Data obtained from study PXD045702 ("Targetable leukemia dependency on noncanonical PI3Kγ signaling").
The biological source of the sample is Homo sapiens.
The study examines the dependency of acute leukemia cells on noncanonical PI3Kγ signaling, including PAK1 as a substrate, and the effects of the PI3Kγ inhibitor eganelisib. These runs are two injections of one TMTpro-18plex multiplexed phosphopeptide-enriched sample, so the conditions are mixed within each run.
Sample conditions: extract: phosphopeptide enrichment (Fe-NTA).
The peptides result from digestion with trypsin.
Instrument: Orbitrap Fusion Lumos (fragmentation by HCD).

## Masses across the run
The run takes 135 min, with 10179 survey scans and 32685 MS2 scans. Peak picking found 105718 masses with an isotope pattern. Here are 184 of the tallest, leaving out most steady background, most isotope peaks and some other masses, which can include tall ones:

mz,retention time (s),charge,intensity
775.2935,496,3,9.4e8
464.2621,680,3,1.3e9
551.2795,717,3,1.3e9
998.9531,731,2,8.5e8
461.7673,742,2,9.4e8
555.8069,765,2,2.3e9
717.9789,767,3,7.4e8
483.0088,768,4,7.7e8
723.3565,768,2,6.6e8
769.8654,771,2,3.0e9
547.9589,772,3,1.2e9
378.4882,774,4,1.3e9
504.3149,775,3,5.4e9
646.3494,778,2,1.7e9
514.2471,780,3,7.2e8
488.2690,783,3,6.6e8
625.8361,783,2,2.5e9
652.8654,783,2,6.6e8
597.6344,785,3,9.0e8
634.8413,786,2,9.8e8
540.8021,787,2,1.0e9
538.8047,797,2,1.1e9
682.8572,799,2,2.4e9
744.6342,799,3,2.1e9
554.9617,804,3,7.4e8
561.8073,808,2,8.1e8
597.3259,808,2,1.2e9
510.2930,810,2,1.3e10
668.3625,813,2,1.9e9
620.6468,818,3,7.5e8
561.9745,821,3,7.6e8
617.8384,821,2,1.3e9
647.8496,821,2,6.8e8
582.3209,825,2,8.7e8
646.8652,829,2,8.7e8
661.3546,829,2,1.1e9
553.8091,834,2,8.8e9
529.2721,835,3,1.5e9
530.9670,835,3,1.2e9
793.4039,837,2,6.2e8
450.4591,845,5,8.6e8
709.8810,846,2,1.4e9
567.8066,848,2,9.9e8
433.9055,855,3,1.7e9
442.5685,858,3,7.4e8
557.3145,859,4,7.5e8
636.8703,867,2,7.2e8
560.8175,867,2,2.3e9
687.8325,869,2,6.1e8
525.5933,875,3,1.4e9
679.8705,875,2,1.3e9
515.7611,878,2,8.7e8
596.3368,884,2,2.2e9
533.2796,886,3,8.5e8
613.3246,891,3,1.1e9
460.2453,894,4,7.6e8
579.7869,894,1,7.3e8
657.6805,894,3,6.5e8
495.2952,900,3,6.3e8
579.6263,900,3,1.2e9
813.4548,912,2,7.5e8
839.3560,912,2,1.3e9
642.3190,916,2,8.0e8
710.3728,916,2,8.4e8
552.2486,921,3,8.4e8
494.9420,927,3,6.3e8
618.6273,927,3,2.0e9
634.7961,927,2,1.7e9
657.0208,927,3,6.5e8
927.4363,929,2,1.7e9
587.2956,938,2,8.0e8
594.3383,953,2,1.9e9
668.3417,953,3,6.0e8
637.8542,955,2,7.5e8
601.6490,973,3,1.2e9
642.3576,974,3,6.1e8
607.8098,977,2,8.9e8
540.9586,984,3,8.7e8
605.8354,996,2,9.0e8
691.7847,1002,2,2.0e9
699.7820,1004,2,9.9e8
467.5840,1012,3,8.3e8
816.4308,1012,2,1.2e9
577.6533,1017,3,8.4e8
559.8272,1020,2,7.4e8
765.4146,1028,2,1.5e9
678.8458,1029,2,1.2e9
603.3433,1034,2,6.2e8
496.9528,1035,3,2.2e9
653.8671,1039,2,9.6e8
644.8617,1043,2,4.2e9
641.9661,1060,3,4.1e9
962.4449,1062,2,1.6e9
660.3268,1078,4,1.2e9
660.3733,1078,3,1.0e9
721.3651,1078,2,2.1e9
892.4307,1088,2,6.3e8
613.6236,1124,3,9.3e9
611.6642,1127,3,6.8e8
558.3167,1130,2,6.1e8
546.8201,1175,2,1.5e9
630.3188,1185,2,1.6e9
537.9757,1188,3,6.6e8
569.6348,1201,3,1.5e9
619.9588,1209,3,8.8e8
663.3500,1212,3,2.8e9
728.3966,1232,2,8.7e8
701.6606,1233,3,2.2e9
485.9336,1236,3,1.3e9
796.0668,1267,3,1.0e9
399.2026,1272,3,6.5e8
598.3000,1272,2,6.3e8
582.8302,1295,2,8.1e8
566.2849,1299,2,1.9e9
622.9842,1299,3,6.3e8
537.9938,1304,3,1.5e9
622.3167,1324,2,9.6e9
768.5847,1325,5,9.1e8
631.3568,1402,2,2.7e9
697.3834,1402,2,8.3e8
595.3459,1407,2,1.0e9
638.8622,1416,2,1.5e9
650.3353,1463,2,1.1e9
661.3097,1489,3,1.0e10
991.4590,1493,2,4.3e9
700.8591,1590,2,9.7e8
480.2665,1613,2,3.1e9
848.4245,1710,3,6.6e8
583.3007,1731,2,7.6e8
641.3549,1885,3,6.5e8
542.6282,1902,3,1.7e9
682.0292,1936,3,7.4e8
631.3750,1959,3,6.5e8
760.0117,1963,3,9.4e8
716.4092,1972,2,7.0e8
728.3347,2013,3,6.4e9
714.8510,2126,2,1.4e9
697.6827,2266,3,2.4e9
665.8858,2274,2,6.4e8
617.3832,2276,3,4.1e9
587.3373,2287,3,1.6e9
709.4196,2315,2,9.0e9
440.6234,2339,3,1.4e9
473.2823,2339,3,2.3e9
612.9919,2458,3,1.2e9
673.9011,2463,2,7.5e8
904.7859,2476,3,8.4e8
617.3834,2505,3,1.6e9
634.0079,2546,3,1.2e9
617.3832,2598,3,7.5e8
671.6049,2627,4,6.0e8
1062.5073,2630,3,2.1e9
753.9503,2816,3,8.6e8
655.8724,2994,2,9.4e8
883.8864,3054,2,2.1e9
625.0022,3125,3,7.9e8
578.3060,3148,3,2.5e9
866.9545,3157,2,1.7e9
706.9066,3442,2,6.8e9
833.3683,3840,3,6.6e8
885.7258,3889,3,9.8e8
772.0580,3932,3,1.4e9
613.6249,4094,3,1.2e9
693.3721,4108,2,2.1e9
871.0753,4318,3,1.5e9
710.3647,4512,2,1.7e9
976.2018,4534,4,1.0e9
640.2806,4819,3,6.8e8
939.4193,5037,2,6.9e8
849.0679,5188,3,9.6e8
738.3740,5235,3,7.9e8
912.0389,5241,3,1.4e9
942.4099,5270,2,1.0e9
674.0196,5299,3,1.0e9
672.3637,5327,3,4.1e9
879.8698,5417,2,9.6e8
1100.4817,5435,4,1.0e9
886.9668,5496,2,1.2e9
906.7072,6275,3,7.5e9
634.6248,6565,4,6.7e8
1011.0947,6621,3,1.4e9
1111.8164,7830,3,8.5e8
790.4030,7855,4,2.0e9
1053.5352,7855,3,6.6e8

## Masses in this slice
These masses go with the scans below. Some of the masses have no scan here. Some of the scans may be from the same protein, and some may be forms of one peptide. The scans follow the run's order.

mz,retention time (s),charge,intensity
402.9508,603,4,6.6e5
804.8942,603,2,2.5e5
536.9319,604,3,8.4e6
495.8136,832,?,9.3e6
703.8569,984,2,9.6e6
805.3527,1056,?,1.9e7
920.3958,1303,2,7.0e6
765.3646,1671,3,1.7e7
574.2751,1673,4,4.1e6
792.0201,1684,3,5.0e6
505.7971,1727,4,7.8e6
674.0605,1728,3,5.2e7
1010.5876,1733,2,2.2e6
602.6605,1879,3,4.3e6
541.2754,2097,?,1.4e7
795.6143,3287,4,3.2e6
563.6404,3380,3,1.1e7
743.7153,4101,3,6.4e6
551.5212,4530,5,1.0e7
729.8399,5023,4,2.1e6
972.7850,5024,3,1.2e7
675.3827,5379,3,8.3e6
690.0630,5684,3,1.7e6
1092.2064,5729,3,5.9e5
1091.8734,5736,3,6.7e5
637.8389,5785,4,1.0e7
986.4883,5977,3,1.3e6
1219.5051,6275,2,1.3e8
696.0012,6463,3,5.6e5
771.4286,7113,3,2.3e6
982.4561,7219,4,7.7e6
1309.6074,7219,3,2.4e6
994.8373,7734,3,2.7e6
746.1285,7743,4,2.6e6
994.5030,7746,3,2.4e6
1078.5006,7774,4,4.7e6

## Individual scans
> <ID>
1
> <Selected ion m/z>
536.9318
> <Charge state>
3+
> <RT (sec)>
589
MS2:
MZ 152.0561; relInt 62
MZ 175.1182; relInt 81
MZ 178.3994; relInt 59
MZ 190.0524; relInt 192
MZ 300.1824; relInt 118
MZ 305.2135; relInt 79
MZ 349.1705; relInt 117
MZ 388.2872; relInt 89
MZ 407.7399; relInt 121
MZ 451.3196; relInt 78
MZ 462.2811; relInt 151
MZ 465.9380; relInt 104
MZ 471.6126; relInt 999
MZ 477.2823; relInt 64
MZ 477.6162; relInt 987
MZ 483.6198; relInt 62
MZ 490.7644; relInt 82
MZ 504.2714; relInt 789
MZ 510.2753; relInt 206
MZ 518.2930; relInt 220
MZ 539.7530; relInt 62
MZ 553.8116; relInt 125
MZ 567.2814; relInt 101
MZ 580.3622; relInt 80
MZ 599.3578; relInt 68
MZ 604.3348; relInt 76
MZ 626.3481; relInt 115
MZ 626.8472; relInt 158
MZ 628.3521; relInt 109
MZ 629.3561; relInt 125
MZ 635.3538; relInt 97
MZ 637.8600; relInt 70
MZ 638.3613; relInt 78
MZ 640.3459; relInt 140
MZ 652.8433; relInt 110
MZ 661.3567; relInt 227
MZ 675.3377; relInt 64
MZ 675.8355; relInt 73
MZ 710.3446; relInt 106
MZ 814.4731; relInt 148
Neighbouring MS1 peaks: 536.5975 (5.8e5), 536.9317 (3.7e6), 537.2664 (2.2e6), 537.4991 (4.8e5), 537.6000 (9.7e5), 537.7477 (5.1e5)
Peak labels: prec-H3PO4+++ = 504.2714, y4 = 814.4731, y4++ = 407.7399, b3-H3PO4++ = 349.1705, y2 = 580.3622, intact tag = 305.2135, y1 = 451.3196
Proposed sequence: [+304.2071]-S[+79.9663]RS[+79.9663]PHEK[+304.2071], 90%

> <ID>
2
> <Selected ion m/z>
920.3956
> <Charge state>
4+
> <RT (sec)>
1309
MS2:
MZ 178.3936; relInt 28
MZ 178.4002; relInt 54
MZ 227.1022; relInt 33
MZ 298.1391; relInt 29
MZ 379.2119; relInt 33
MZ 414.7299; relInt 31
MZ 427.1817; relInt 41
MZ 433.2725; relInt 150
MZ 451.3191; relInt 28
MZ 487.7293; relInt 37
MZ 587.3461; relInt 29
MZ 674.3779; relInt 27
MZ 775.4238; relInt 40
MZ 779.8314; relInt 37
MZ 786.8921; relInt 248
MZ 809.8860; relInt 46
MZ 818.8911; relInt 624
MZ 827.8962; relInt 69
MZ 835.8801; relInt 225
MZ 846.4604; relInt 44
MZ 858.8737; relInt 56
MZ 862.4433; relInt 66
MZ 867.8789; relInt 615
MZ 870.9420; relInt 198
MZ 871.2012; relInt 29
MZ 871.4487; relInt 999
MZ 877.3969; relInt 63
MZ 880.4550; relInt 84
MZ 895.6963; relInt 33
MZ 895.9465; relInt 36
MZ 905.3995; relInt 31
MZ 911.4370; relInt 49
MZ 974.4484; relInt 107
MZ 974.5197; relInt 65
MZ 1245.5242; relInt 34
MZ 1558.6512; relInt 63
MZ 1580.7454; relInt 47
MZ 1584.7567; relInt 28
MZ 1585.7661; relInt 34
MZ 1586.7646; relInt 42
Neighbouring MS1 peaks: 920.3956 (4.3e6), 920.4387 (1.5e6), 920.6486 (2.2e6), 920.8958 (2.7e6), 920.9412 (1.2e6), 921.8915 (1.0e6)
Peak labels: b1 = 433.2725, y10 = 974.4484, b7 = 974.5197, y16-H3PO4 = 1558.6512, y9 = 877.3969, b6 = 846.4604, b5 = 775.4238, y16-H3PO4++ = 779.8314, y10++ = 487.7293, y13-H3PO4 = 1245.5242, b3 = 587.3461, b4 = 674.3779
Proposed sequence: [+304.2071]-QPGSTAQYDAGAGSPEAEPTDSDS[+79.9663]PPSSSADASR via the M+1 peak, 65% or [+304.2071]-QPGSTAQYDAGAGSPEAEPTDS[+79.9663]DSPPSSSADASR via the M+1 peak, 20%
The fragments leave the site open.

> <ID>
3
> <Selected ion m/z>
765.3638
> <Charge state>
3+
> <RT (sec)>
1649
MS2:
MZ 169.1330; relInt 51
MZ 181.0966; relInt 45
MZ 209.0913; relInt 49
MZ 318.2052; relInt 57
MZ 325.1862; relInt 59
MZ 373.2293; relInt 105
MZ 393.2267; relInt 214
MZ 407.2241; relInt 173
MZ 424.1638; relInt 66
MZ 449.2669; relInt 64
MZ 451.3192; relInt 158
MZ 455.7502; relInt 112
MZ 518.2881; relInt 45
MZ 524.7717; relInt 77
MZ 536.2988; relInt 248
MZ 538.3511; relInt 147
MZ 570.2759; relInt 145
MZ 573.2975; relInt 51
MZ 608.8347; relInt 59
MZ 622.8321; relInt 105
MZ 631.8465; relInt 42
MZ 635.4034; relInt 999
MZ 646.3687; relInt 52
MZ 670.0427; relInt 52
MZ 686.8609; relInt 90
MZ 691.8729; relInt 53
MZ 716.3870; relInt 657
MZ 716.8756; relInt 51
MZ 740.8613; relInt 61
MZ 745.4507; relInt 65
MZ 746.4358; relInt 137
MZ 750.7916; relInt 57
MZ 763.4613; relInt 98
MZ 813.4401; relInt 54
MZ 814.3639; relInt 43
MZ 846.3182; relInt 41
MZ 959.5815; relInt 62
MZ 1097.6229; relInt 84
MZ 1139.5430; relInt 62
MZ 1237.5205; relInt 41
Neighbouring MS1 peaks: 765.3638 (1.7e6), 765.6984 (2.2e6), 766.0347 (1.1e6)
Peak labels: y3 = 635.4034, b5-H3PO4 = 716.3870, b3 = 536.2988, y1 = 451.3192, y2 = 538.3511, y4-NH3 = 746.4358, y4-H2O++ = 373.2293, y4 = 763.4613, y4-H2O = 745.4507, b2 = 449.2669, y6 = 959.5815, y10++ = 740.8613, internal PVQ = 325.1862, y3++ = 318.2052, b6-H3PO4 = 813.4401, y10-H3PO4++ = 691.8729, b3-H2O = 518.2881, b5 = 814.3639, b9-H3PO4 = 1237.5205
Proposed sequence: [+304.2071]-GSSPT[+79.9663]PPC[+57.0215]S[+79.9663]PVQPSK[+304.2071], 95%

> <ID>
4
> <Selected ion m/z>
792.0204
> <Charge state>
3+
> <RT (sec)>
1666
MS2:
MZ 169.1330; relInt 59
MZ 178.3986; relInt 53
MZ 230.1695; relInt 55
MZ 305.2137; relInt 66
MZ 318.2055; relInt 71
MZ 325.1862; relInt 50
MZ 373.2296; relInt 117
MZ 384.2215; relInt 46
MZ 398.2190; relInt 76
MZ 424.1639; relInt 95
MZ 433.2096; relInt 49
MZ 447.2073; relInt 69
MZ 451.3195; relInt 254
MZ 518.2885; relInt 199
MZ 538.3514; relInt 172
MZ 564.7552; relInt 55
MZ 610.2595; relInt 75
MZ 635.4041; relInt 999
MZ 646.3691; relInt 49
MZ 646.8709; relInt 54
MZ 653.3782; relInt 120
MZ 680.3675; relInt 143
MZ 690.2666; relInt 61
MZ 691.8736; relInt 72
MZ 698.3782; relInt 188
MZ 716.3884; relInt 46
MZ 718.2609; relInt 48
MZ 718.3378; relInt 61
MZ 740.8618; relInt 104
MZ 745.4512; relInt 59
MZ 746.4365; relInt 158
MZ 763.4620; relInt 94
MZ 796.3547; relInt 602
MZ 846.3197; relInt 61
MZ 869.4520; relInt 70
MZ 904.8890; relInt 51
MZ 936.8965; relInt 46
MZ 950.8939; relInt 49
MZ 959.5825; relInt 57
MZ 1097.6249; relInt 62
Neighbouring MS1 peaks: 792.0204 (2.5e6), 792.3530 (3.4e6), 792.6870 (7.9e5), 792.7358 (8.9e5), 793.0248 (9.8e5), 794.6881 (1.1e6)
Against scan 3, the neutral mass is about 79.97 Da heavier. The peaks in common include that scan's y1, y2, y3, y3++, y4, y6 and y10++.
Peak labels: y3 = 635.4041, b5-H3PO4 = 796.3547, y1 = 451.3195, b3-H3PO4 = 518.2885, y2 = 538.3514, y4-NH3 = 746.4365, y4-H2O++ = 373.2296, y10++ = 740.8618, y4 = 763.4620, y10-H3PO4++ = 691.8736, y3++ = 318.2055, intact tag = 305.2137, y4-H2O = 745.4512, y6 = 959.5825, internal PVQ = 325.1862, internal PPC[+57.0215]S[+79.9663]PV = 718.2609
Proposed sequence: [+304.2071]-GSS[+79.9663]PT[+79.9663]PPC[+57.0215]S[+79.9663]PVQPSK[+304.2071], 85% or [+304.2071]-GS[+79.9663]SPT[+79.9663]PPC[+57.0215]S[+79.9663]PVQPSK[+304.2071], 15%
The fragments leave the site open.

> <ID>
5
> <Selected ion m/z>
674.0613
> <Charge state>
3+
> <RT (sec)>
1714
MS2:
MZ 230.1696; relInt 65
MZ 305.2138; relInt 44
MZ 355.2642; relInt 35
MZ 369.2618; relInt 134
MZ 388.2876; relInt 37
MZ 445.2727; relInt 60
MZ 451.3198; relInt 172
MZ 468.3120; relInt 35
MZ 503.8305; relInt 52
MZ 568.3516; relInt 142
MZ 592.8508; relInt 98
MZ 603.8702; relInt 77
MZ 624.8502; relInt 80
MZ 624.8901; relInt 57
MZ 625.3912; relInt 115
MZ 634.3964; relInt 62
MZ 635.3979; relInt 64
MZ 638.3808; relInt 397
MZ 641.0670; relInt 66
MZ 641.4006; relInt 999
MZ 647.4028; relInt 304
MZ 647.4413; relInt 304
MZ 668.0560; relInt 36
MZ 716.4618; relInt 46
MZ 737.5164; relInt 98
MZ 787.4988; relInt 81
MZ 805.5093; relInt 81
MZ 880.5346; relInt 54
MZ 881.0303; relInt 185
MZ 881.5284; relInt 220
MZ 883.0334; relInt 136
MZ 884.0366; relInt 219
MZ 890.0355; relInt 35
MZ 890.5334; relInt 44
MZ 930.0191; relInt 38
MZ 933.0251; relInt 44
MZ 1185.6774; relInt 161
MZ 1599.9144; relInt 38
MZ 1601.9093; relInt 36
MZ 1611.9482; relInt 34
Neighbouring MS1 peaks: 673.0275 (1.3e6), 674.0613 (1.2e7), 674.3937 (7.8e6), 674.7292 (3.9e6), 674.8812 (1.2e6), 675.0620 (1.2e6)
Peak labels: prec-H3PO4+++ = 641.4006, b7-H3PO4++ = 638.3808, y3 = 647.4413, y1 = 451.3198, y9-H3PO4 = 1185.6774, b5++ = 568.3516, b1++ = 369.2618, b1 = 737.5164, y5-H3PO4 = 787.4988, b6++ = 603.8702, b4++ = 503.8305, y4-H3PO4 = 716.4618, intact tag = 305.2138, prec-H2O+++ = 668.0560, b3++ = 468.3120
Proposed sequence: [+304.2071]-K[+304.2071]PTAEAS[+79.9663]PVK[+304.2071], 99%

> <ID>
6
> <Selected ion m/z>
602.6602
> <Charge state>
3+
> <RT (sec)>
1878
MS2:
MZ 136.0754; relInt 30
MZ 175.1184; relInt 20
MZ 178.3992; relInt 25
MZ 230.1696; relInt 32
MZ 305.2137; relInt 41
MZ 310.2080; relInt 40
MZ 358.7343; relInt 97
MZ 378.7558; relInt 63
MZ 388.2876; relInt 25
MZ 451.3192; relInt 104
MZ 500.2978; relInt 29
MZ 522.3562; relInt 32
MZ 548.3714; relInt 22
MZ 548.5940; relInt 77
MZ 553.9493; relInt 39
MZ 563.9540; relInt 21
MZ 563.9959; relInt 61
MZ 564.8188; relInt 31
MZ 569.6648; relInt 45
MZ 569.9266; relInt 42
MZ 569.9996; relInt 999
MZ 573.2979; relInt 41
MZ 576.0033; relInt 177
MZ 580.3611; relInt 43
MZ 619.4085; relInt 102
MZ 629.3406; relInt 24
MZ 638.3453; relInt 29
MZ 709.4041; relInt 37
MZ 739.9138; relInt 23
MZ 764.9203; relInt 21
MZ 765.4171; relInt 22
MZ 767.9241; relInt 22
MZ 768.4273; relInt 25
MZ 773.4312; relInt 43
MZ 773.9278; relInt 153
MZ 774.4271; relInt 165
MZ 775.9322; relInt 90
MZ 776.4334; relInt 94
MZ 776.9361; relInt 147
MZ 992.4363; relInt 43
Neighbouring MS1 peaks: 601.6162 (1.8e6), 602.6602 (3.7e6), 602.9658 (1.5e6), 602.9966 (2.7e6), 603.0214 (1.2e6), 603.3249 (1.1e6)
Peak labels: prec-H3PO4+++ = 569.9996, y1 = 451.3192, b4-H3PO4++ = 378.7558, y2 = 580.3611, intact tag = 305.2137, y3 = 709.4041, b7-H3PO4++ = 564.8188, b6-H3PO4++ = 500.2978, b8-H3PO4++ = 629.3406
Proposed sequence: [+304.2071]-RLLS[+79.9663]NEEEK[+304.2071], 99%

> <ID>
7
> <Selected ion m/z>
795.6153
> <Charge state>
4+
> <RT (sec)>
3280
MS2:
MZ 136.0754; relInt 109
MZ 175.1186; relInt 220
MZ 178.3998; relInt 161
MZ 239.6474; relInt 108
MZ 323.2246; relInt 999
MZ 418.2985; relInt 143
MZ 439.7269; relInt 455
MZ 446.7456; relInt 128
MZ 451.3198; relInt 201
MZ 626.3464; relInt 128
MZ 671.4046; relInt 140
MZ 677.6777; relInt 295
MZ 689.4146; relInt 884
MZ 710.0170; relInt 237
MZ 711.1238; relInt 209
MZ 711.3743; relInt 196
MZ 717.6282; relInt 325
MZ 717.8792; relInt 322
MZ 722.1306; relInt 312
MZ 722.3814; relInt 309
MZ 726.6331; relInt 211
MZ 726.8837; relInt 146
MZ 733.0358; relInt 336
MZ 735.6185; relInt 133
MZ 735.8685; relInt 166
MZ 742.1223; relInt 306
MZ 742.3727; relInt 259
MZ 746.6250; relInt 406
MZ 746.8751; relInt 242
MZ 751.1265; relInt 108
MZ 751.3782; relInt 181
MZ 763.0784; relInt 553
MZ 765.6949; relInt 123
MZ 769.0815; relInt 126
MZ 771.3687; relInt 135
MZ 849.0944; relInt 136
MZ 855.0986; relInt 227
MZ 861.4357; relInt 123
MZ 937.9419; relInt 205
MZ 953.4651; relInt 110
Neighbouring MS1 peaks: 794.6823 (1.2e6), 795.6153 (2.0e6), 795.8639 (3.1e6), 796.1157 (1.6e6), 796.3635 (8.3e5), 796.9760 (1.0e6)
Peak labels: no assignments
Proposed sequence: unassigned

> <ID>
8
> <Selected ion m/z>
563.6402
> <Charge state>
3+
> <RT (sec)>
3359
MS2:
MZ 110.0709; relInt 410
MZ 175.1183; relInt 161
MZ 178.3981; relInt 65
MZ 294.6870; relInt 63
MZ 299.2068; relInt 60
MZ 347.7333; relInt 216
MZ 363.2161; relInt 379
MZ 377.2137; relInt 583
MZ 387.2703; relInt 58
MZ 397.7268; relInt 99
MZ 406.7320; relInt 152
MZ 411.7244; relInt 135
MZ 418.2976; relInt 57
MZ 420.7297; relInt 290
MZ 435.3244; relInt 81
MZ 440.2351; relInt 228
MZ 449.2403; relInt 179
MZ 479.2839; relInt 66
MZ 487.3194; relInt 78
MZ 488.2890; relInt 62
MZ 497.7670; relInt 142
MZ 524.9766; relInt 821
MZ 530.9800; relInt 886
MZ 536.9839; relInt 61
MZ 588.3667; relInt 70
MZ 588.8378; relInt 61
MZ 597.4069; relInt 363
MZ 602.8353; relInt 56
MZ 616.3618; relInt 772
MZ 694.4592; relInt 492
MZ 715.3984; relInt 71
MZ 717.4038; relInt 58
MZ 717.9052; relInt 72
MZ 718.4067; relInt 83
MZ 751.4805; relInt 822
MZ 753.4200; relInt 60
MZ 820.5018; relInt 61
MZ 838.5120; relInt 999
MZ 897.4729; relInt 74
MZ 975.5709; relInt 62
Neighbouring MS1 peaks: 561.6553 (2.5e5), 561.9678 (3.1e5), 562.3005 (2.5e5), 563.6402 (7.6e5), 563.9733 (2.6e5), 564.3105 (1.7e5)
Peak labels: y8 = 838.5120, prec-H3PO4+++ = 530.9800, y7 = 751.4805, b3-H3PO4 = 616.3618, b4-H3PO4++ = 377.2137, y6 = 694.4592, immonium H = 110.0709, y5 = 597.4069, b5-H3PO4++ = 420.7297, y6++ = 347.7333, b6-H3PO4++ = 449.2403, y1 = 175.1183, b7-H3PO4++ = 497.7670, b2-H3PO4 = 487.3194, b6-H3PO4 = 897.4729, y9-H2O++ = 479.2839, y9 = 975.5709, y9++ = 488.2890, y8-H2O = 820.5018, y5++ = 299.2068, b4-H3PO4 = 753.4200, y3 = 387.2703, b1 = 418.2976, b9-H3PO4++ = 602.8353
Proposed sequence: [+304.2071]-LS[+79.9663]EHSGPPIVIR, 99%

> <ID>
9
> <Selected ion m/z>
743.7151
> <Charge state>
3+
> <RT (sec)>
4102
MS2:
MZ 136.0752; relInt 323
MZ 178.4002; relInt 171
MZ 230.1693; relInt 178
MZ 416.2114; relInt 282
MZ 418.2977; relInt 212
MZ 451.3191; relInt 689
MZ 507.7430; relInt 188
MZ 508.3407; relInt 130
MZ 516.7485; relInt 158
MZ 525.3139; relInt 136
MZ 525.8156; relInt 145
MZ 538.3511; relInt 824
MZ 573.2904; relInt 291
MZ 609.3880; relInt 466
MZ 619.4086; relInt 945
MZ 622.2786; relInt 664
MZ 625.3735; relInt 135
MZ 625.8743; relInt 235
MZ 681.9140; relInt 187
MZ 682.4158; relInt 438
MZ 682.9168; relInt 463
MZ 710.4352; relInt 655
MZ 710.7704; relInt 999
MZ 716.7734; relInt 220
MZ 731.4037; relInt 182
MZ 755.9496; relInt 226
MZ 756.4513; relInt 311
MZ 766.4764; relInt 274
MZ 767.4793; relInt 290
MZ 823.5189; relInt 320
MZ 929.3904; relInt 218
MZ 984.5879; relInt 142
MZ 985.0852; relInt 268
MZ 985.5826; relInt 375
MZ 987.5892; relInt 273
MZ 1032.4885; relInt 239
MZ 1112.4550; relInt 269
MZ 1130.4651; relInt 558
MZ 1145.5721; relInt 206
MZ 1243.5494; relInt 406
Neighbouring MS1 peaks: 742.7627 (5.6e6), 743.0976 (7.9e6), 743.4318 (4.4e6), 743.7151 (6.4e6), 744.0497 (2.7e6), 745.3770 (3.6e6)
Peak labels: y2 = 538.3511, y1 = 451.3191, y4 = 710.4352, b7 = 1130.4651, y3 = 609.3880, b8 = 1243.5494, immonium Y = 136.0752, y5 = 823.5189, b7-H2O = 1112.4550, b7-H3PO4 = 1032.4885, b5 = 929.3904, b1 = 418.2977, b8-H3PO4 = 1145.5721
Proposed sequence: [+304.2071]-INS[+79.9663]DDSNLYLTASK[+304.2071], 99%

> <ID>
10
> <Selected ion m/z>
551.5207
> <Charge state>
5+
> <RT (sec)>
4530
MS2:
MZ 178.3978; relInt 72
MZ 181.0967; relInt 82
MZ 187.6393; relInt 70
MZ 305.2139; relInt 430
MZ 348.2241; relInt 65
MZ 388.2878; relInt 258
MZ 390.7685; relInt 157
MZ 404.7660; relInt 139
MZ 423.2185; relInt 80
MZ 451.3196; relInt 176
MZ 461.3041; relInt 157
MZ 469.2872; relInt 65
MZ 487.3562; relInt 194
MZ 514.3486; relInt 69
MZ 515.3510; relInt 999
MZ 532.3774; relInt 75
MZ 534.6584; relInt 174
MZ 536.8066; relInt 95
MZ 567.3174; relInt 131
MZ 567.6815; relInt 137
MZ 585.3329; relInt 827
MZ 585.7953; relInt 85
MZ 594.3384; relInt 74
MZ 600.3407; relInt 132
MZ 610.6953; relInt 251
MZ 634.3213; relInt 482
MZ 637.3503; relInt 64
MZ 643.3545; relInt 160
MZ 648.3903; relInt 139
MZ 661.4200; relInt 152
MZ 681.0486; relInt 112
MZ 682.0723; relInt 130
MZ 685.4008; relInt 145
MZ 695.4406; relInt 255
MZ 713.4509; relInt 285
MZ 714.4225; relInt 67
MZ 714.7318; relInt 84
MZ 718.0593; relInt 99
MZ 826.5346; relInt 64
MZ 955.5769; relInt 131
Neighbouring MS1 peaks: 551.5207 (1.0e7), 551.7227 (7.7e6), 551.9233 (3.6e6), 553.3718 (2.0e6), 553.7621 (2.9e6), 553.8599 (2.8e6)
Peak labels: b2 = 515.3510, y8-H3PO4++ = 585.3329, y8++ = 634.3213, intact tag = 305.2139, b4 = 713.4509, b4-H2O = 695.4406, a2 = 487.3562, y1 = 451.3196, y11+++ = 643.3545, internal EVK[+304.2071] = 661.4200, y10+++ = 600.3407, y9+++ = 567.3174, b6 = 955.5769, y12+++ = 681.0486, y7-H3PO4++ = 536.8066, y7++ = 585.7953, y13+++ = 714.7318, y8+++ = 423.2185, internal VK[+304.2071] = 532.3774, b5 = 826.5346
Proposed sequence: [+304.2071]-PLPTLEVK[+304.2071]PPDRPSS[+79.9663]K[+304.2071], 75% or [+304.2071]-PLPTLEVK[+304.2071]PPDRPS[+79.9663]SK[+304.2071], 20%
The fragments leave the site open.

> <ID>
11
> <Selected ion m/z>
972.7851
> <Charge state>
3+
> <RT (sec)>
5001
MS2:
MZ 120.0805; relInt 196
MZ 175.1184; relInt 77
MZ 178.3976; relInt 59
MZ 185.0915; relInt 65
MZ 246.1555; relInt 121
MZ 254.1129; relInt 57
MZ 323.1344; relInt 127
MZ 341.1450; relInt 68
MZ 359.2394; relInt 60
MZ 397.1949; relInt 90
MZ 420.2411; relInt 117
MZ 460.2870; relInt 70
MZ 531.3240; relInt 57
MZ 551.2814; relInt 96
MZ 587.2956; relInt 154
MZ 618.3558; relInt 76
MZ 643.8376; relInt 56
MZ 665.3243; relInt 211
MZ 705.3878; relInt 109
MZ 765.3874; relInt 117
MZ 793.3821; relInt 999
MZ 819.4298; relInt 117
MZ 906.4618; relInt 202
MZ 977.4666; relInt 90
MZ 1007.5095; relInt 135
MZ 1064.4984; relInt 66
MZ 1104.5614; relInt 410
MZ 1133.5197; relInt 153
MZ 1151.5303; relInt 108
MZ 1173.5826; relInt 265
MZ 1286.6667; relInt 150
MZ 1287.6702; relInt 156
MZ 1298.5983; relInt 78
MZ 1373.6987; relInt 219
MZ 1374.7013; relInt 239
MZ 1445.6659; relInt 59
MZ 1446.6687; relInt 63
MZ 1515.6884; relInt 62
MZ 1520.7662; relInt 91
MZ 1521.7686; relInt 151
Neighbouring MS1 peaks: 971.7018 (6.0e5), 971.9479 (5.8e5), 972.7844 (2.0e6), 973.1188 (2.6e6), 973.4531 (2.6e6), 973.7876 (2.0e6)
Peak labels: b4 = 793.3821, y11 = 1104.5614, y12-H3PO4 = 1173.5826, y14-H3PO4 isotope = 1374.7013, y14-H3PO4 = 1373.6987, b3 = 665.3243, y9 = 906.4618, immonium F = 120.0805, y13-H3PO4 isotope = 1287.6702, y12-H3PO4++ = 587.2956, b8-H2O = 1133.5197, y15-H3PO4 isotope = 1521.7686, y13-H3PO4 = 1286.6667, y10 = 1007.5095, y2 = 246.1555, a4 = 765.3874, b1 = 420.2411, y8 = 819.4298, y7 = 705.3878, b8 = 1151.5303, b2 = 551.2814, y15-H3PO4 = 1520.7662, b6 = 977.4666, b9 = 1298.5983, y1 = 175.1184, y6 = 618.3558, y4 = 460.2870, b7 = 1064.4984, internal PS = 185.0915, b10 isotope = 1446.6687, y3 = 359.2394, b10 = 1445.6659, y5 = 531.3240, y13-H3PO4++ = 643.8376
Proposed sequence: [+304.2071]-DMNQPSSSFFSIS[+79.9663]PTSNSSATIAR, 99%

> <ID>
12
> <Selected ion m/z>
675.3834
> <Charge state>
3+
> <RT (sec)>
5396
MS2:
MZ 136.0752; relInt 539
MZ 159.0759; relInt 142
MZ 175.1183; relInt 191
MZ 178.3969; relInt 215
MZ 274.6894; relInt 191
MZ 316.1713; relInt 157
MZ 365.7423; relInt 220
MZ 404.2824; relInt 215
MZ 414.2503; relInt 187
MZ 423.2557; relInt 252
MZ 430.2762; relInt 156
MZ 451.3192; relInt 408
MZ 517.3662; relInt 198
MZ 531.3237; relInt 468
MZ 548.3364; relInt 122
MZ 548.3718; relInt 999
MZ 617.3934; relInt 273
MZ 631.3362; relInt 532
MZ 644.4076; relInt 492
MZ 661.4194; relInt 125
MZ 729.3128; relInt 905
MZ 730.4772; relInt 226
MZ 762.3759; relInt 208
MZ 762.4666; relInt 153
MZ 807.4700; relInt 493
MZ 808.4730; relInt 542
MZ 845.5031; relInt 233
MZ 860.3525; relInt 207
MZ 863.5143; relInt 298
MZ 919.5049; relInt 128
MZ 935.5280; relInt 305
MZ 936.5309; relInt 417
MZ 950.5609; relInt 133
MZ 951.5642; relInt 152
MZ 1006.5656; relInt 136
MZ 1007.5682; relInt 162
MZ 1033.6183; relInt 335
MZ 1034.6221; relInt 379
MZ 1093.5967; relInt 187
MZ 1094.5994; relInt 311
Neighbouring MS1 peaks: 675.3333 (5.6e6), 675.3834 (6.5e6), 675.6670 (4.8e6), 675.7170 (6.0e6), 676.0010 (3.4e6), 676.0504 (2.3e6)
Peak labels: y2 = 548.3718, immonium Y = 136.0752, y1 = 451.3192, b8 isotope = 1034.6221, b8 = 1033.6183, b6 = 863.5143, y3-H3PO4 = 617.3934, b6-H2O = 845.5031, y4-H3PO4 = 730.4772, y4-H3PO4++ = 365.7423, b1 = 404.2824, b2 = 517.3662, y2++ = 274.6894, b5 = 762.4666, y6-H3PO4 isotope = 951.5642, y6-H3PO4 = 950.5609, b4 = 661.4194
Proposed sequence: [+304.2071]-VISGTTLGYLS[+79.9663]PK[+304.2071], 99%

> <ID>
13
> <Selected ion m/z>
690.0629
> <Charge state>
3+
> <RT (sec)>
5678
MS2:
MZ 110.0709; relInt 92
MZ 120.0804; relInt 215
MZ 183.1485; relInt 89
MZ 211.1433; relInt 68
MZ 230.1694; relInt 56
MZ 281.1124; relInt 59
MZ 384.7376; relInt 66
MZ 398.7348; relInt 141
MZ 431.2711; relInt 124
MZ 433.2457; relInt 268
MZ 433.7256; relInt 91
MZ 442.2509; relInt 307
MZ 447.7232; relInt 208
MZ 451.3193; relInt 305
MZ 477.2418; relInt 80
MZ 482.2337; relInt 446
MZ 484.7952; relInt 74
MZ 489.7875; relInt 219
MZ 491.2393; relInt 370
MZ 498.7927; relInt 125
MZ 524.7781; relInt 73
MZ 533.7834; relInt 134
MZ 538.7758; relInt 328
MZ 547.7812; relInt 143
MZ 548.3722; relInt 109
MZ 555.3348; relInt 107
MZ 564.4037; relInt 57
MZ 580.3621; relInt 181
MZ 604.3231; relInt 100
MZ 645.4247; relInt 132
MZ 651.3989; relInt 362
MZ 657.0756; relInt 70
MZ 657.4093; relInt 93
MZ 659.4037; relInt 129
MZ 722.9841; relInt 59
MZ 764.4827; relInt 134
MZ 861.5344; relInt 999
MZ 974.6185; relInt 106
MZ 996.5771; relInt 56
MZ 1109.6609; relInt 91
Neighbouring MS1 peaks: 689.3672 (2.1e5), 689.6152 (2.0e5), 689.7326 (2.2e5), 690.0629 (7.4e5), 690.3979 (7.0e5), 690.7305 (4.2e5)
Peak labels: y5 = 861.5344, b6-H2O++ = 482.2337, b6++ = 491.2393, y3 = 651.3989, b7-H2O++ = 538.7758, b6-H3PO4++ = 442.2509, y1 = 451.3193, b5++ = 447.7232, y2 = 580.3621, b7++ = 547.7812, b5-H3PO4++ = 398.7348, y4 = 764.4827, b4-H3PO4 = 659.4037, b7-H3PO4++ = 498.7927, y5++ = 431.2711, b8-H3PO4++ = 555.3348, y6 = 974.6185, b8++ = 604.3231, immonium H = 110.0709, b8-H3PO4 = 1109.6609, internal LP-CO = 183.1485, internal LP = 211.1433, b7-H3PO4 = 996.5771
Proposed sequence: [+304.2071]-S[+79.9663]LTAHSLLPLAEK[+304.2071], 70% or [+304.2071]-SLT[+79.9663]AHSLLPLAEK[+304.2071], 30%
The fragments leave the site open.

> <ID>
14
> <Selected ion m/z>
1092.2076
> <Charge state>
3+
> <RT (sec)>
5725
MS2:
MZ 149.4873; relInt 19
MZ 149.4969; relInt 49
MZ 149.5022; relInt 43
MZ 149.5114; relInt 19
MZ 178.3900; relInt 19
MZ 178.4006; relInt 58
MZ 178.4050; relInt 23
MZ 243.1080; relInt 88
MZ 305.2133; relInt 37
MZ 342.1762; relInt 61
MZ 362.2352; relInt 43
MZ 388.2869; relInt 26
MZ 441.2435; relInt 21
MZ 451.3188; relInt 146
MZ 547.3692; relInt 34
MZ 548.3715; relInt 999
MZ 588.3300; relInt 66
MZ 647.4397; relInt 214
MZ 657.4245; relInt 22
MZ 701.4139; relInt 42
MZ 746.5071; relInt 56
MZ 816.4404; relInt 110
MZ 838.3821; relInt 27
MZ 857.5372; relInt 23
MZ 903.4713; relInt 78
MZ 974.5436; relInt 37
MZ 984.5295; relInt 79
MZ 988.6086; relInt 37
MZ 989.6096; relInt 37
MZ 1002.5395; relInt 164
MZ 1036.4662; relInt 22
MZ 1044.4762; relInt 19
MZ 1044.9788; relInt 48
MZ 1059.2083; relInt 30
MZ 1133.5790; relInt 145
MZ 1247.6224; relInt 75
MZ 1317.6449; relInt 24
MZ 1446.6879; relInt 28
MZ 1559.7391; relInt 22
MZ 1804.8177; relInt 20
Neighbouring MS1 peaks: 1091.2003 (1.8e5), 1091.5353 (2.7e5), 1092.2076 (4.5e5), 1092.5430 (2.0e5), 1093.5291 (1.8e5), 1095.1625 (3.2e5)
Peak labels: y2 = 548.3715, y3 = 647.4397, b7 = 1002.5395, y1 = 451.3188, b8 = 1133.5790, b5 = 816.4404, internal NQ = 243.1080, b7-H2O = 984.5295, b6 = 903.4713, b9 = 1247.6224, b3 = 588.3300, internal VNQ = 342.1762, y4 = 746.5071, b1 = 362.2352, b4 = 701.4139, a7 = 974.5436, y6 isotope = 989.6096, intact tag = 305.2133, y6 = 988.6086, y5-NH3 = 857.5372, b12-H3PO4 = 1559.7391, internal VNQV = 441.2435
Proposed sequence: [+304.2071]-GPELDSVMNS[+79.9663]ENDELNGVNQVVPK[+304.2071] via the M+2 peak, 95%

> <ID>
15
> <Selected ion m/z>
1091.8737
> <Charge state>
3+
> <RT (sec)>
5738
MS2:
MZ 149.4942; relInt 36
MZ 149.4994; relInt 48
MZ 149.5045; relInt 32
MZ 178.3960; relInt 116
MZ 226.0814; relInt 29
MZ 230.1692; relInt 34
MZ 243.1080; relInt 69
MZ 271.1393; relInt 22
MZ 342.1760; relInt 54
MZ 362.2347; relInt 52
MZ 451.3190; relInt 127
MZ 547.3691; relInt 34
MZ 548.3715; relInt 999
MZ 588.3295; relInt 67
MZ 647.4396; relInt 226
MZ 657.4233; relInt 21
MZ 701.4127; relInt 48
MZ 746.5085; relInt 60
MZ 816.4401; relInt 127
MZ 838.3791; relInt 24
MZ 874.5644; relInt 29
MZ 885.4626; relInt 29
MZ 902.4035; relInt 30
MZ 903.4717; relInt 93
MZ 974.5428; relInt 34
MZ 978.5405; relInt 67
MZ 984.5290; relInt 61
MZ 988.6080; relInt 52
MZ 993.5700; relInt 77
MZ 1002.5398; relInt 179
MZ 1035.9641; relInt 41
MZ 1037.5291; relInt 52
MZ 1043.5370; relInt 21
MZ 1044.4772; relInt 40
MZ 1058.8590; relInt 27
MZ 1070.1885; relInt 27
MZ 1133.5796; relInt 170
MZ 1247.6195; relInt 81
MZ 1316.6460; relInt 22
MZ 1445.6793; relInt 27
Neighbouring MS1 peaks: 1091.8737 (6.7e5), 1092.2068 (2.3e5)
Peak labels: y2 = 548.3715, y3 = 647.4396, b7 = 1002.5398, b8 = 1133.5796, b5 = 816.4401, y1 = 451.3190, b6 = 903.4717, b9 = 1247.6195, internal NQ = 243.1080, b3 = 588.3295, b7-H2O = 984.5290, y4 = 746.5085, internal VNQ = 342.1760, y6 = 988.6080, b1 = 362.2347, b4 = 701.4127, a7 = 974.5428, b6-H2O = 885.4626, y5 = 874.5644, b11-H3PO4 = 1445.6793, b10-H3PO4 = 1316.6460, internal NGV = 271.1393
Proposed sequence: [+304.2071]-GPELDSVMNS[+79.9663]ENDELNGVNQVVPK[+304.2071] via the M+1 peak, 98%

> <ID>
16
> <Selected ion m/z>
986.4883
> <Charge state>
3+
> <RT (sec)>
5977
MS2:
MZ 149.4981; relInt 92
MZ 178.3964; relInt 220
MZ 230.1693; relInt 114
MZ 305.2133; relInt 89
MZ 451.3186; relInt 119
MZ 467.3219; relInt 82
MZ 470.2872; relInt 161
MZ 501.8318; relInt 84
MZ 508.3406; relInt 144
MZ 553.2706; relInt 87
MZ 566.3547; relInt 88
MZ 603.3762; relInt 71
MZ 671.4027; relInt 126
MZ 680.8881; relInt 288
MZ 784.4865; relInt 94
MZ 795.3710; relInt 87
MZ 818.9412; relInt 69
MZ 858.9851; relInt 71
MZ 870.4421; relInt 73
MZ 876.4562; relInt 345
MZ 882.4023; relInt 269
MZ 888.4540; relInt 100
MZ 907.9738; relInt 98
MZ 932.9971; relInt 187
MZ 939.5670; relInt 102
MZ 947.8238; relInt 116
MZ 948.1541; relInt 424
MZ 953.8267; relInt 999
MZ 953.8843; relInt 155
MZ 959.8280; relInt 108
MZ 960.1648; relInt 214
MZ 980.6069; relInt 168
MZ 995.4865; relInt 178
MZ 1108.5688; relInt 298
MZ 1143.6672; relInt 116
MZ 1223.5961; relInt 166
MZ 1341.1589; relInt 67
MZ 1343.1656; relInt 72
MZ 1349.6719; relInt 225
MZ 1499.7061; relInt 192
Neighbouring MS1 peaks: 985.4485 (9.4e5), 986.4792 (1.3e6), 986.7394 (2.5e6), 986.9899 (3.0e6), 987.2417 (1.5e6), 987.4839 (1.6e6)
Peak labels: prec-H3PO4+++ = 953.8267, b10-H3PO4++ = 876.4562, y10 = 1108.5688, b7-H3PO4++ = 680.8881, y8 = 882.4023, y13 = 1499.7061, b11-H3PO4++ = 932.9971, y9 = 995.4865, y11 = 1223.5961, intact tag = 305.2133, b5-H3PO4++ = 566.3547, y5 = 553.2706, y7 = 795.3710, b4-H3PO4++ = 501.8318, b3++ = 467.3219, b9-H3PO4++ = 818.9412
Proposed sequence: [+304.2071]-PK[+304.2071]VS[+79.9663]ENDFEDLLSNQGFSSR, 99%

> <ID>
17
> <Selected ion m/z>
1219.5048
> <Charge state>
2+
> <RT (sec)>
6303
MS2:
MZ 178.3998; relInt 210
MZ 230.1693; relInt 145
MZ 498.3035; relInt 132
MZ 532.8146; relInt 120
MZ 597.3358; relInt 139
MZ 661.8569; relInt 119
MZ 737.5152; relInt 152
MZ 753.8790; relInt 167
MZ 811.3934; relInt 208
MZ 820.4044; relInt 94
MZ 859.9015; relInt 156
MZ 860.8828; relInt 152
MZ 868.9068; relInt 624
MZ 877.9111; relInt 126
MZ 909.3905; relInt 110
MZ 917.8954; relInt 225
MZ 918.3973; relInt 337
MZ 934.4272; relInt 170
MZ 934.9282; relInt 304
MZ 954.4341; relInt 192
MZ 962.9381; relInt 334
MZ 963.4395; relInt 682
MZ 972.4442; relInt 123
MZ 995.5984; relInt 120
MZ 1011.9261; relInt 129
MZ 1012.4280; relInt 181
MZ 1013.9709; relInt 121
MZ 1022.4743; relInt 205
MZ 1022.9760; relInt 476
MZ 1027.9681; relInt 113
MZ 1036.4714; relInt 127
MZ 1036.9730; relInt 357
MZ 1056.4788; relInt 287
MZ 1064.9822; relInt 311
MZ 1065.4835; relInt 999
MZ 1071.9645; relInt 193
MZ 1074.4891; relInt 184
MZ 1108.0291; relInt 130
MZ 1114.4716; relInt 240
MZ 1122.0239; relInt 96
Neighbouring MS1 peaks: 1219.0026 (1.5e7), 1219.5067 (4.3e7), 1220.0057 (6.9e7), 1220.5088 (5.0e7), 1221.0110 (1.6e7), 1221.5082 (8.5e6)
Peak labels: no assignments
Proposed sequence: unknown

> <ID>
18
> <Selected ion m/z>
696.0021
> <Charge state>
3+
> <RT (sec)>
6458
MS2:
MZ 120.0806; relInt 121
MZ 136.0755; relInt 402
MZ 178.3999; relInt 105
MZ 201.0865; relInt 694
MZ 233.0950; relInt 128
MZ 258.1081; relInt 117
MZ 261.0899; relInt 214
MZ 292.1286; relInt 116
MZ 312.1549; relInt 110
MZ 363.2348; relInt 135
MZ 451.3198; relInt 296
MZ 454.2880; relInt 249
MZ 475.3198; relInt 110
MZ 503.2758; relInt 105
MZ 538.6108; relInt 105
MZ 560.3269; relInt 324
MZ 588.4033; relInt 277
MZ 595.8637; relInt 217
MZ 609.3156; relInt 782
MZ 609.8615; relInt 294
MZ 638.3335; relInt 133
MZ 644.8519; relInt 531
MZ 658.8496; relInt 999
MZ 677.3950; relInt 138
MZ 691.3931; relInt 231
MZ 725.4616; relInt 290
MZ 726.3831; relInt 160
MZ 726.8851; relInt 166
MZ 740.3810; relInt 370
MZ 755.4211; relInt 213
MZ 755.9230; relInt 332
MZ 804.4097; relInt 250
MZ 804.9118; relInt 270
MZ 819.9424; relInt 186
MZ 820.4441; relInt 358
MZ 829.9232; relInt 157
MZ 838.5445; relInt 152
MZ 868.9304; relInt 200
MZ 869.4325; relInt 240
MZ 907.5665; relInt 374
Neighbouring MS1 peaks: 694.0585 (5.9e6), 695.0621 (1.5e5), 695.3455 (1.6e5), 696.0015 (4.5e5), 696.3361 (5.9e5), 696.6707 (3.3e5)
Peak labels: b9++ = 658.8496, b8++ = 609.3156, y2-H2O = 201.0865, immonium Y = 136.0755, b6-H3PO4 = 907.5665, b10++ = 740.3810, b12-H3PO4++ isotope = 820.4441, b11-H3PO4++ isotope = 755.9230, b8-H3PO4++ = 560.3269, b9-H3PO4++ = 609.8615, b4 = 725.4616, b3 = 588.4033, b11++ isotope = 804.9118, b11++ = 804.4097, b6-H3PO4++ = 454.2880, b12++ isotope = 869.4325, b10-H3PO4++ = 691.3931, internal EM = 261.0899, b11-H3PO4++ = 755.4211, b12++ = 868.9304, b12-H3PO4++ = 819.9424, b5 = 838.5445, b4++ = 363.2348, internal EM-CO = 233.0950, internal QE = 258.1081, internal YQ = 292.1286, internal PDV = 312.1549, b2 = 475.3198, b6++ = 503.2758
Proposed sequence: [+304.2071]-GILHLS[+79.9663]PDVYQEMEA, 99%

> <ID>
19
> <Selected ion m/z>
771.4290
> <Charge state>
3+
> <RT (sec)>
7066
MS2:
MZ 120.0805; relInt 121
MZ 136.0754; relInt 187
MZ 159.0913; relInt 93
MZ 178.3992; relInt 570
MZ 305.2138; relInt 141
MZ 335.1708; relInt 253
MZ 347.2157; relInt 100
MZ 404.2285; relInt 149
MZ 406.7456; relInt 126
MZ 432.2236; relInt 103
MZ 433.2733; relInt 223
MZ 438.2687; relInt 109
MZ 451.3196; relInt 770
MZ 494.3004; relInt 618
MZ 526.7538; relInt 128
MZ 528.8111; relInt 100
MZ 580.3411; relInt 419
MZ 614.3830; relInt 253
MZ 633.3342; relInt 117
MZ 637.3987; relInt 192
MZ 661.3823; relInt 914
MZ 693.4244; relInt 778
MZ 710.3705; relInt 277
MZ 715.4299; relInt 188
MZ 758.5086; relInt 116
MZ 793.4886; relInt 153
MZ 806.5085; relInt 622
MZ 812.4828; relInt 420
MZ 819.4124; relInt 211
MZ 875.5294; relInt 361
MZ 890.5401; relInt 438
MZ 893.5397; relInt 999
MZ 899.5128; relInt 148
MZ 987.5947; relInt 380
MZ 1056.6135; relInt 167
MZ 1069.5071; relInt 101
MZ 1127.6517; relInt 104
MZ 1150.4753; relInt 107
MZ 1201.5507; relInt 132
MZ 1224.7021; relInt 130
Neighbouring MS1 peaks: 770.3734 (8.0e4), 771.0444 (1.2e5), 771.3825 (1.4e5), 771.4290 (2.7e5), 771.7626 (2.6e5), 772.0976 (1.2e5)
Peak labels: b5 = 893.5397, y10-H3PO4++ = 661.3823, b3 = 693.4244, y1 = 451.3196, b4 = 806.5085, y6++ = 494.3004, y5 = 890.5401, b2 = 580.3411, y6 = 987.5947, b5-H2O = 875.5294, y10++ = 710.3705, b1 = 433.2733, y2 = 637.3987, y7-H3PO4 = 1056.6135, y4 = 793.4886, intact tag = 305.2138, y9-H3PO4 = 1224.7021, immonium F = 120.0805, y8-H3PO4 = 1127.6517, y7-H3PO4++ = 528.8111, immonium W = 159.0913
Proposed sequence: [+304.2071]-QFLISPPAS[+79.9663]PPVGWK[+304.2071], 99%

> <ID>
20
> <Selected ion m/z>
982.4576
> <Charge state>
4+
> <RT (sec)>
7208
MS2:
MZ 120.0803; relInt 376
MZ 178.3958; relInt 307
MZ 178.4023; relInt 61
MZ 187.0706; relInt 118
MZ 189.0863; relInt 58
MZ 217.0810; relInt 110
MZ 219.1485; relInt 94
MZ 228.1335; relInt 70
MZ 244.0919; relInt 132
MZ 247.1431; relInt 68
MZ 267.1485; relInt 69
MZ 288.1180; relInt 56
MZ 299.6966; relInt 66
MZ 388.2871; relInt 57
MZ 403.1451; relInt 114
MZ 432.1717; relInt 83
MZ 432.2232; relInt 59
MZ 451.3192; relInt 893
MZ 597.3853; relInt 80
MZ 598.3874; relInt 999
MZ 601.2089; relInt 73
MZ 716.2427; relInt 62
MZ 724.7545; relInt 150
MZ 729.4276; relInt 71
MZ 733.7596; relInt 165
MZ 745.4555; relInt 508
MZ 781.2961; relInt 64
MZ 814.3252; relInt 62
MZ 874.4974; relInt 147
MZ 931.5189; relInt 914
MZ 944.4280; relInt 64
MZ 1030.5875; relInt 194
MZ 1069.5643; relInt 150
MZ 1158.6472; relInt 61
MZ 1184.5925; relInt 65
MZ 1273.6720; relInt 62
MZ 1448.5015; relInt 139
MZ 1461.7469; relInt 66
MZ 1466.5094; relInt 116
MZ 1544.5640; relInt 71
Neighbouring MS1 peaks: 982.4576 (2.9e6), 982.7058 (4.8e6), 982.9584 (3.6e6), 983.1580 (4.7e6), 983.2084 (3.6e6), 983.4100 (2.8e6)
Peak labels: y2 = 598.3874, y5 = 931.5189, y1 = 451.3192, y3 = 745.4555, immonium F = 120.0803, y6 = 1030.5875, y4 = 874.4974, b14-H2O = 1448.5015, internal DQ = 244.0919, internal DA = 187.0706, b14 = 1466.5094, b4 = 403.1451, b2 = 217.0810, internal FV-CO = 219.1485, internal STDQ = 432.1717, b6-H2O = 601.2089, internal VQ = 228.1335, internal FV = 247.1431, y10 = 1461.7469, y2++ = 299.6966, y8 = 1273.6720, y7 = 1158.6472, internal FVQG = 432.2232, a2 = 189.0863, b3 = 288.1180
Proposed sequence: TDADSESDNSDNNTIFVQGLGEGVSTDQVGEFFK[+304.2071], 90%

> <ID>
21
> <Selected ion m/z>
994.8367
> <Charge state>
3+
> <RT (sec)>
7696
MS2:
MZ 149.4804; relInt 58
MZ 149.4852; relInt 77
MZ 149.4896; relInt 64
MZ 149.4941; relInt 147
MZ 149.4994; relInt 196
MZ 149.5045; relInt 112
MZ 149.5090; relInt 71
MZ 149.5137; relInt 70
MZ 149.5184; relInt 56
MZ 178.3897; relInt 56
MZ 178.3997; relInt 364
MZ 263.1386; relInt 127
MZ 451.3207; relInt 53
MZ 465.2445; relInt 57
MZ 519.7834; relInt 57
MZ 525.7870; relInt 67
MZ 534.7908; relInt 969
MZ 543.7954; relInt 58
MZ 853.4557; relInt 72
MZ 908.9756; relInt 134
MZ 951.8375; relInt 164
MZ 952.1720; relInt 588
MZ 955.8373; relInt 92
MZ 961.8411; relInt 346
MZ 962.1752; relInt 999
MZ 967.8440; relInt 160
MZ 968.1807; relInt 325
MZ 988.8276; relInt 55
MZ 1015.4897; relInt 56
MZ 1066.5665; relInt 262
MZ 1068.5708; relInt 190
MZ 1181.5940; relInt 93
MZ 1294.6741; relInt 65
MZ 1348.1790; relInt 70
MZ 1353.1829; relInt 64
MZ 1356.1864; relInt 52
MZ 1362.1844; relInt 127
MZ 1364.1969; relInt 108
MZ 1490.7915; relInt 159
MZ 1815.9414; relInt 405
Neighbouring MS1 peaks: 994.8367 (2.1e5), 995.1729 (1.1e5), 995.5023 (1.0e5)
Peak labels: prec-H3PO4+++ isotope = 962.1752, b8-H3PO4++ = 534.7908, y16 = 1815.9414, prec-H3PO4+++ = 961.8411, y9 = 1066.5665, b8-H3PO4 = 1068.5708, y13 = 1490.7915, y10 = 1181.5940, y7 = 853.4557, y11 = 1294.6741, b16++ = 1015.4897, prec-NH3+++ = 988.8276
Proposed sequence: [+304.2071]-EGARPPSS[+79.9663]PPMPVIDNVFSLAPYR via the M+1 peak, 85% or [+304.2071]-EGARPPS[+79.9663]SPPMPVIDNVFSLAPYR via the M+1 peak, 5%
The fragments leave the site open.

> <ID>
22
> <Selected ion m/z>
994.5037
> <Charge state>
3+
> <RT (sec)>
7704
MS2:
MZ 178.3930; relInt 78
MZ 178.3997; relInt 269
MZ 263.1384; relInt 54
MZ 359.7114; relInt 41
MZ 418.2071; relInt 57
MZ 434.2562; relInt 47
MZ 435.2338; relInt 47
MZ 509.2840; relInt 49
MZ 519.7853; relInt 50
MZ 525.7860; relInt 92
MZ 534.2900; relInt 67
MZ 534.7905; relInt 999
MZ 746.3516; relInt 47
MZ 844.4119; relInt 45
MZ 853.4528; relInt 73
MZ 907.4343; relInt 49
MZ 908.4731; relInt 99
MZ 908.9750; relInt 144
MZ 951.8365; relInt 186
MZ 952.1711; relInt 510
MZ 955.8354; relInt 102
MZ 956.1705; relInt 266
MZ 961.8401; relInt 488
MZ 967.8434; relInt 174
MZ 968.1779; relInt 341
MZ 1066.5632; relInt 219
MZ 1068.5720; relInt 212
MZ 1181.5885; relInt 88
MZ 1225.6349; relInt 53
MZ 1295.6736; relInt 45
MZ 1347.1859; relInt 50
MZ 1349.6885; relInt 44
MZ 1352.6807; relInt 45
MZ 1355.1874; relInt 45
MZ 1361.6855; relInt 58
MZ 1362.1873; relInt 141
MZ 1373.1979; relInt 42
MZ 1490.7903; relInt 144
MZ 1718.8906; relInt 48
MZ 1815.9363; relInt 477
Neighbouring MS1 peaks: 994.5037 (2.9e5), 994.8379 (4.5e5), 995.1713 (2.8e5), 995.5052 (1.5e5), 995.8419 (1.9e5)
Peak labels: b8-H3PO4++ = 534.7905, prec-H3PO4+++ = 961.8401, y16 = 1815.9363, y9 = 1066.5632, b8-H3PO4 = 1068.5720, y16++ isotope = 908.9750, y13 = 1490.7903, y16++ = 908.4731, y10 = 1181.5885, y7 = 853.4528, y3-NH3 = 418.2071, y23-H3PO4++ = 1225.6349, y15 = 1718.8906, y3 = 435.2338, b11++ = 746.3516, b1 = 434.2562, b13++ = 844.4119, b23-H3PO4++ = 1355.1874, b4++ = 359.7114
Proposed sequence: [+304.2071]-EGARPPSS[+79.9663]PPMPVIDNVFSLAPYR, 85%

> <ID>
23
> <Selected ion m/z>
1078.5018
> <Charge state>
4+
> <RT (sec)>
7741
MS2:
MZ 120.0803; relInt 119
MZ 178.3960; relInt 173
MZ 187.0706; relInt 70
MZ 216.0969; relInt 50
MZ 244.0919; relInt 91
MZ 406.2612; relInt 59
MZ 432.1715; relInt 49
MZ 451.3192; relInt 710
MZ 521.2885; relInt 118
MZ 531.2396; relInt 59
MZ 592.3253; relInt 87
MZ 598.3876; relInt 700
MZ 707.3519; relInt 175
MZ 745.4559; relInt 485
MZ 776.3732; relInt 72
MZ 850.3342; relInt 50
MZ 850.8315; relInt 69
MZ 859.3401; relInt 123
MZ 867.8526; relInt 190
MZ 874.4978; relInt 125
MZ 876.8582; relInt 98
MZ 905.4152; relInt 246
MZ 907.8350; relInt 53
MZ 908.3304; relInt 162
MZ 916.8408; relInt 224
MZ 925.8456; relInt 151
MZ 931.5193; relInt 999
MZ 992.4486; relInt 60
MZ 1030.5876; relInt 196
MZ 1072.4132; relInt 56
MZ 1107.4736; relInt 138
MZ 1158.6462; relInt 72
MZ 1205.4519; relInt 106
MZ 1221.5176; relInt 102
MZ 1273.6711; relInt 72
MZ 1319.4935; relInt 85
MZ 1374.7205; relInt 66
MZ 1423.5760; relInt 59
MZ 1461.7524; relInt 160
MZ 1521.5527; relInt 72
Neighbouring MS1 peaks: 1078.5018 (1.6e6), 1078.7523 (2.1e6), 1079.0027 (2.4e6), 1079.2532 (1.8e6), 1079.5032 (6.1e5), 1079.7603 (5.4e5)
Against scan 20, this peptide measures about 384.18 Da heavier. Shared peaks include scan 20's y2, y3, y4, y5, y6, y7, y8 and y10.
Peak labels: y5 = 931.5193, y1 = 451.3192, y2 = 598.3876, y3 = 745.4559, b6-H3PO4 = 905.4152, y6 = 1030.5876, b4 = 707.3519, y10 = 1461.7524, b8-H3PO4 = 1107.4736, y4 = 874.4978, immonium F = 120.0803, b2 = 521.2885, b8 = 1205.4519, b9-H3PO4 = 1221.5176, internal DQ = 244.0919, b3 = 592.3253, b9 = 1319.4935, b5-H3PO4 = 776.3732, y7 = 1158.6462, b11 = 1521.5527, y8 = 1273.6711, internal DA = 187.0706, y9 = 1374.7205, b7-H3PO4 = 992.4486, b11-H3PO4 = 1423.5760, b1 = 406.2612, b7-H2O = 1072.4132, internal NT = 216.0969, internal STDQ = 432.1715
Proposed sequence: [+304.2071]-TDADS[+79.9663]ESDNSDNNTIFVQGLGEGVSTDQVGEFFK[+304.2071], 95%

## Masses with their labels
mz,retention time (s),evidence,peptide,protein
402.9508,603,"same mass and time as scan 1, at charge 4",[+304.2071]-S[+79.9663]RS[+79.9663]PHEK[+304.2071],SFSWAP
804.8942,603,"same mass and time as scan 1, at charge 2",[+304.2071]-S[+79.9663]RS[+79.9663]PHEK[+304.2071],SFSWAP
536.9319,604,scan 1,[+304.2071]-S[+79.9663]RS[+79.9663]PHEK[+304.2071],SFSWAP
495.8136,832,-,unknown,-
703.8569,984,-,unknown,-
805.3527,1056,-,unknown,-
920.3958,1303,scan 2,[+304.2071]-QPGSTAQYDAGAGSPEAEPTDSDS[+79.9663]PPSSSADASR via the M+1 peak (site uncertain),GAK
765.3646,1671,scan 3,[+304.2071]-GSSPT[+79.9663]PPC[+57.0215]S[+79.9663]PVQPSK[+304.2071],STAU2
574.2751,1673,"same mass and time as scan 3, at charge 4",[+304.2071]-GSSPT[+79.9663]PPC[+57.0215]S[+79.9663]PVQPSK[+304.2071],STAU2
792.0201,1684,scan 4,[+304.2071]-GSS[+79.9663]PT[+79.9663]PPC[+57.0215]S[+79.9663]PVQPSK[+304.2071] (site uncertain),STAU2
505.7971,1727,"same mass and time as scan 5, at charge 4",[+304.2071]-K[+304.2071]PTAEAS[+79.9663]PVK[+304.2071],C15orf39
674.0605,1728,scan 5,[+304.2071]-K[+304.2071]PTAEAS[+79.9663]PVK[+304.2071],C15orf39
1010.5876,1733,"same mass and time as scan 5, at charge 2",[+304.2071]-K[+304.2071]PTAEAS[+79.9663]PVK[+304.2071],C15orf39
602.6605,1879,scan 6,[+304.2071]-RLLS[+79.9663]NEEEK[+304.2071],GAK
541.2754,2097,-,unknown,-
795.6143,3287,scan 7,unknown,-
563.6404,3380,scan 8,[+304.2071]-LS[+79.9663]EHSGPPIVIR,C15orf39
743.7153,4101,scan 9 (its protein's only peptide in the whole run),[+304.2071]-INS[+79.9663]DDSNLYLTASK[+304.2071],RAB34 (rests on one peptide)
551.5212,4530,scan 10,[+304.2071]-PLPTLEVK[+304.2071]PPDRPSS[+79.9663]K[+304.2071] (site uncertain),SFSWAP
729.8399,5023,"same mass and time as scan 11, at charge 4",[+304.2071]-DMNQPSSSFFSIS[+79.9663]PTSNSSATIAR,STAU2
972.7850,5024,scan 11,[+304.2071]-DMNQPSSSFFSIS[+79.9663]PTSNSSATIAR,STAU2
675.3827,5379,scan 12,[+304.2071]-VISGTTLGYLS[+79.9663]PK[+304.2071],STAU2
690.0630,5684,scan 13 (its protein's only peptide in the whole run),[+304.2071]-S[+79.9663]LTAHSLLPLAEK[+304.2071] (site uncertain),IQGAP3 (rests on one peptide)
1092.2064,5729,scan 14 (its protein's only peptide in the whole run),[+304.2071]-GPELDSVMNS[+79.9663]ENDELNGVNQVVPK[+304.2071] via the M+2 peak,NSD1 (rests on one peptide)
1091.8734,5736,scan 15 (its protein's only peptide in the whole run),[+304.2071]-GPELDSVMNS[+79.9663]ENDELNGVNQVVPK[+304.2071] via the M+1 peak,NSD1 (rests on one peptide)
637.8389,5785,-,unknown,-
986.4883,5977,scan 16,[+304.2071]-PK[+304.2071]VS[+79.9663]ENDFEDLLSNQGFSSR,GAK
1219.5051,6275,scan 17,unknown,-
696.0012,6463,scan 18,[+304.2071]-GILHLS[+79.9663]PDVYQEMEA,STAU2
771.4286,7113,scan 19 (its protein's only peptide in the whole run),[+304.2071]-QFLISPPAS[+79.9663]PPVGWK[+304.2071],RCAN1 (or a close relative) (rests on one peptide)
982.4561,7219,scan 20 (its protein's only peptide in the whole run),TDADSESDNSDNNTIFVQGLGEGVSTDQVGEFFK[+304.2071],TAF15 (rests on one peptide)
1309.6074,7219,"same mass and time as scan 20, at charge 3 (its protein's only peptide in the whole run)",TDADSESDNSDNNTIFVQGLGEGVSTDQVGEFFK[+304.2071],TAF15 (rests on one peptide)
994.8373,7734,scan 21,[+304.2071]-EGARPPSS[+79.9663]PPMPVIDNVFSLAPYR via the M+1 peak (site uncertain),C15orf39
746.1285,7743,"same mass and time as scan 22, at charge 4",[+304.2071]-EGARPPSS[+79.9663]PPMPVIDNVFSLAPYR,C15orf39
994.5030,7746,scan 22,[+304.2071]-EGARPPSS[+79.9663]PPMPVIDNVFSLAPYR,C15orf39
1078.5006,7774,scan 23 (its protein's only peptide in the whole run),[+304.2071]-TDADS[+79.9663]ESDNSDNNTIFVQGLGEGVSTDQVGEFFK[+304.2071],TAF15 (rests on one peptide)

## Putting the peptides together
- Scans 1 and 10: 2 peptides of Splicing factor, suppressor of white-apricot homolog (SFSWAP, Q12872). These scans cover residues 729-744 and 844-850 of its 951 residues.
- Scans 2, 6 and 16: 3 peptides of Cyclin-G-associated kinase (GAK, O14976). These scans cover residues 70-78, 757-790 and 1173-1192 of its 1311 residues.
- Scans 3, 4, 11, 12 and 18: 4 peptides of Double-stranded RNA-binding protein Staufen homolog 2 (STAU2, Q9NUL3). These scans cover residues 411-425, 430-466 and 484-498 of its 570 residues.
- Scans 5, 8, 21 and 22: 3 peptides of Uncharacterized protein C15orf39 (C15orf39, Q6ZRI6). These scans cover residues 454-465, 490-513 and 580-589 of its 1047 residues.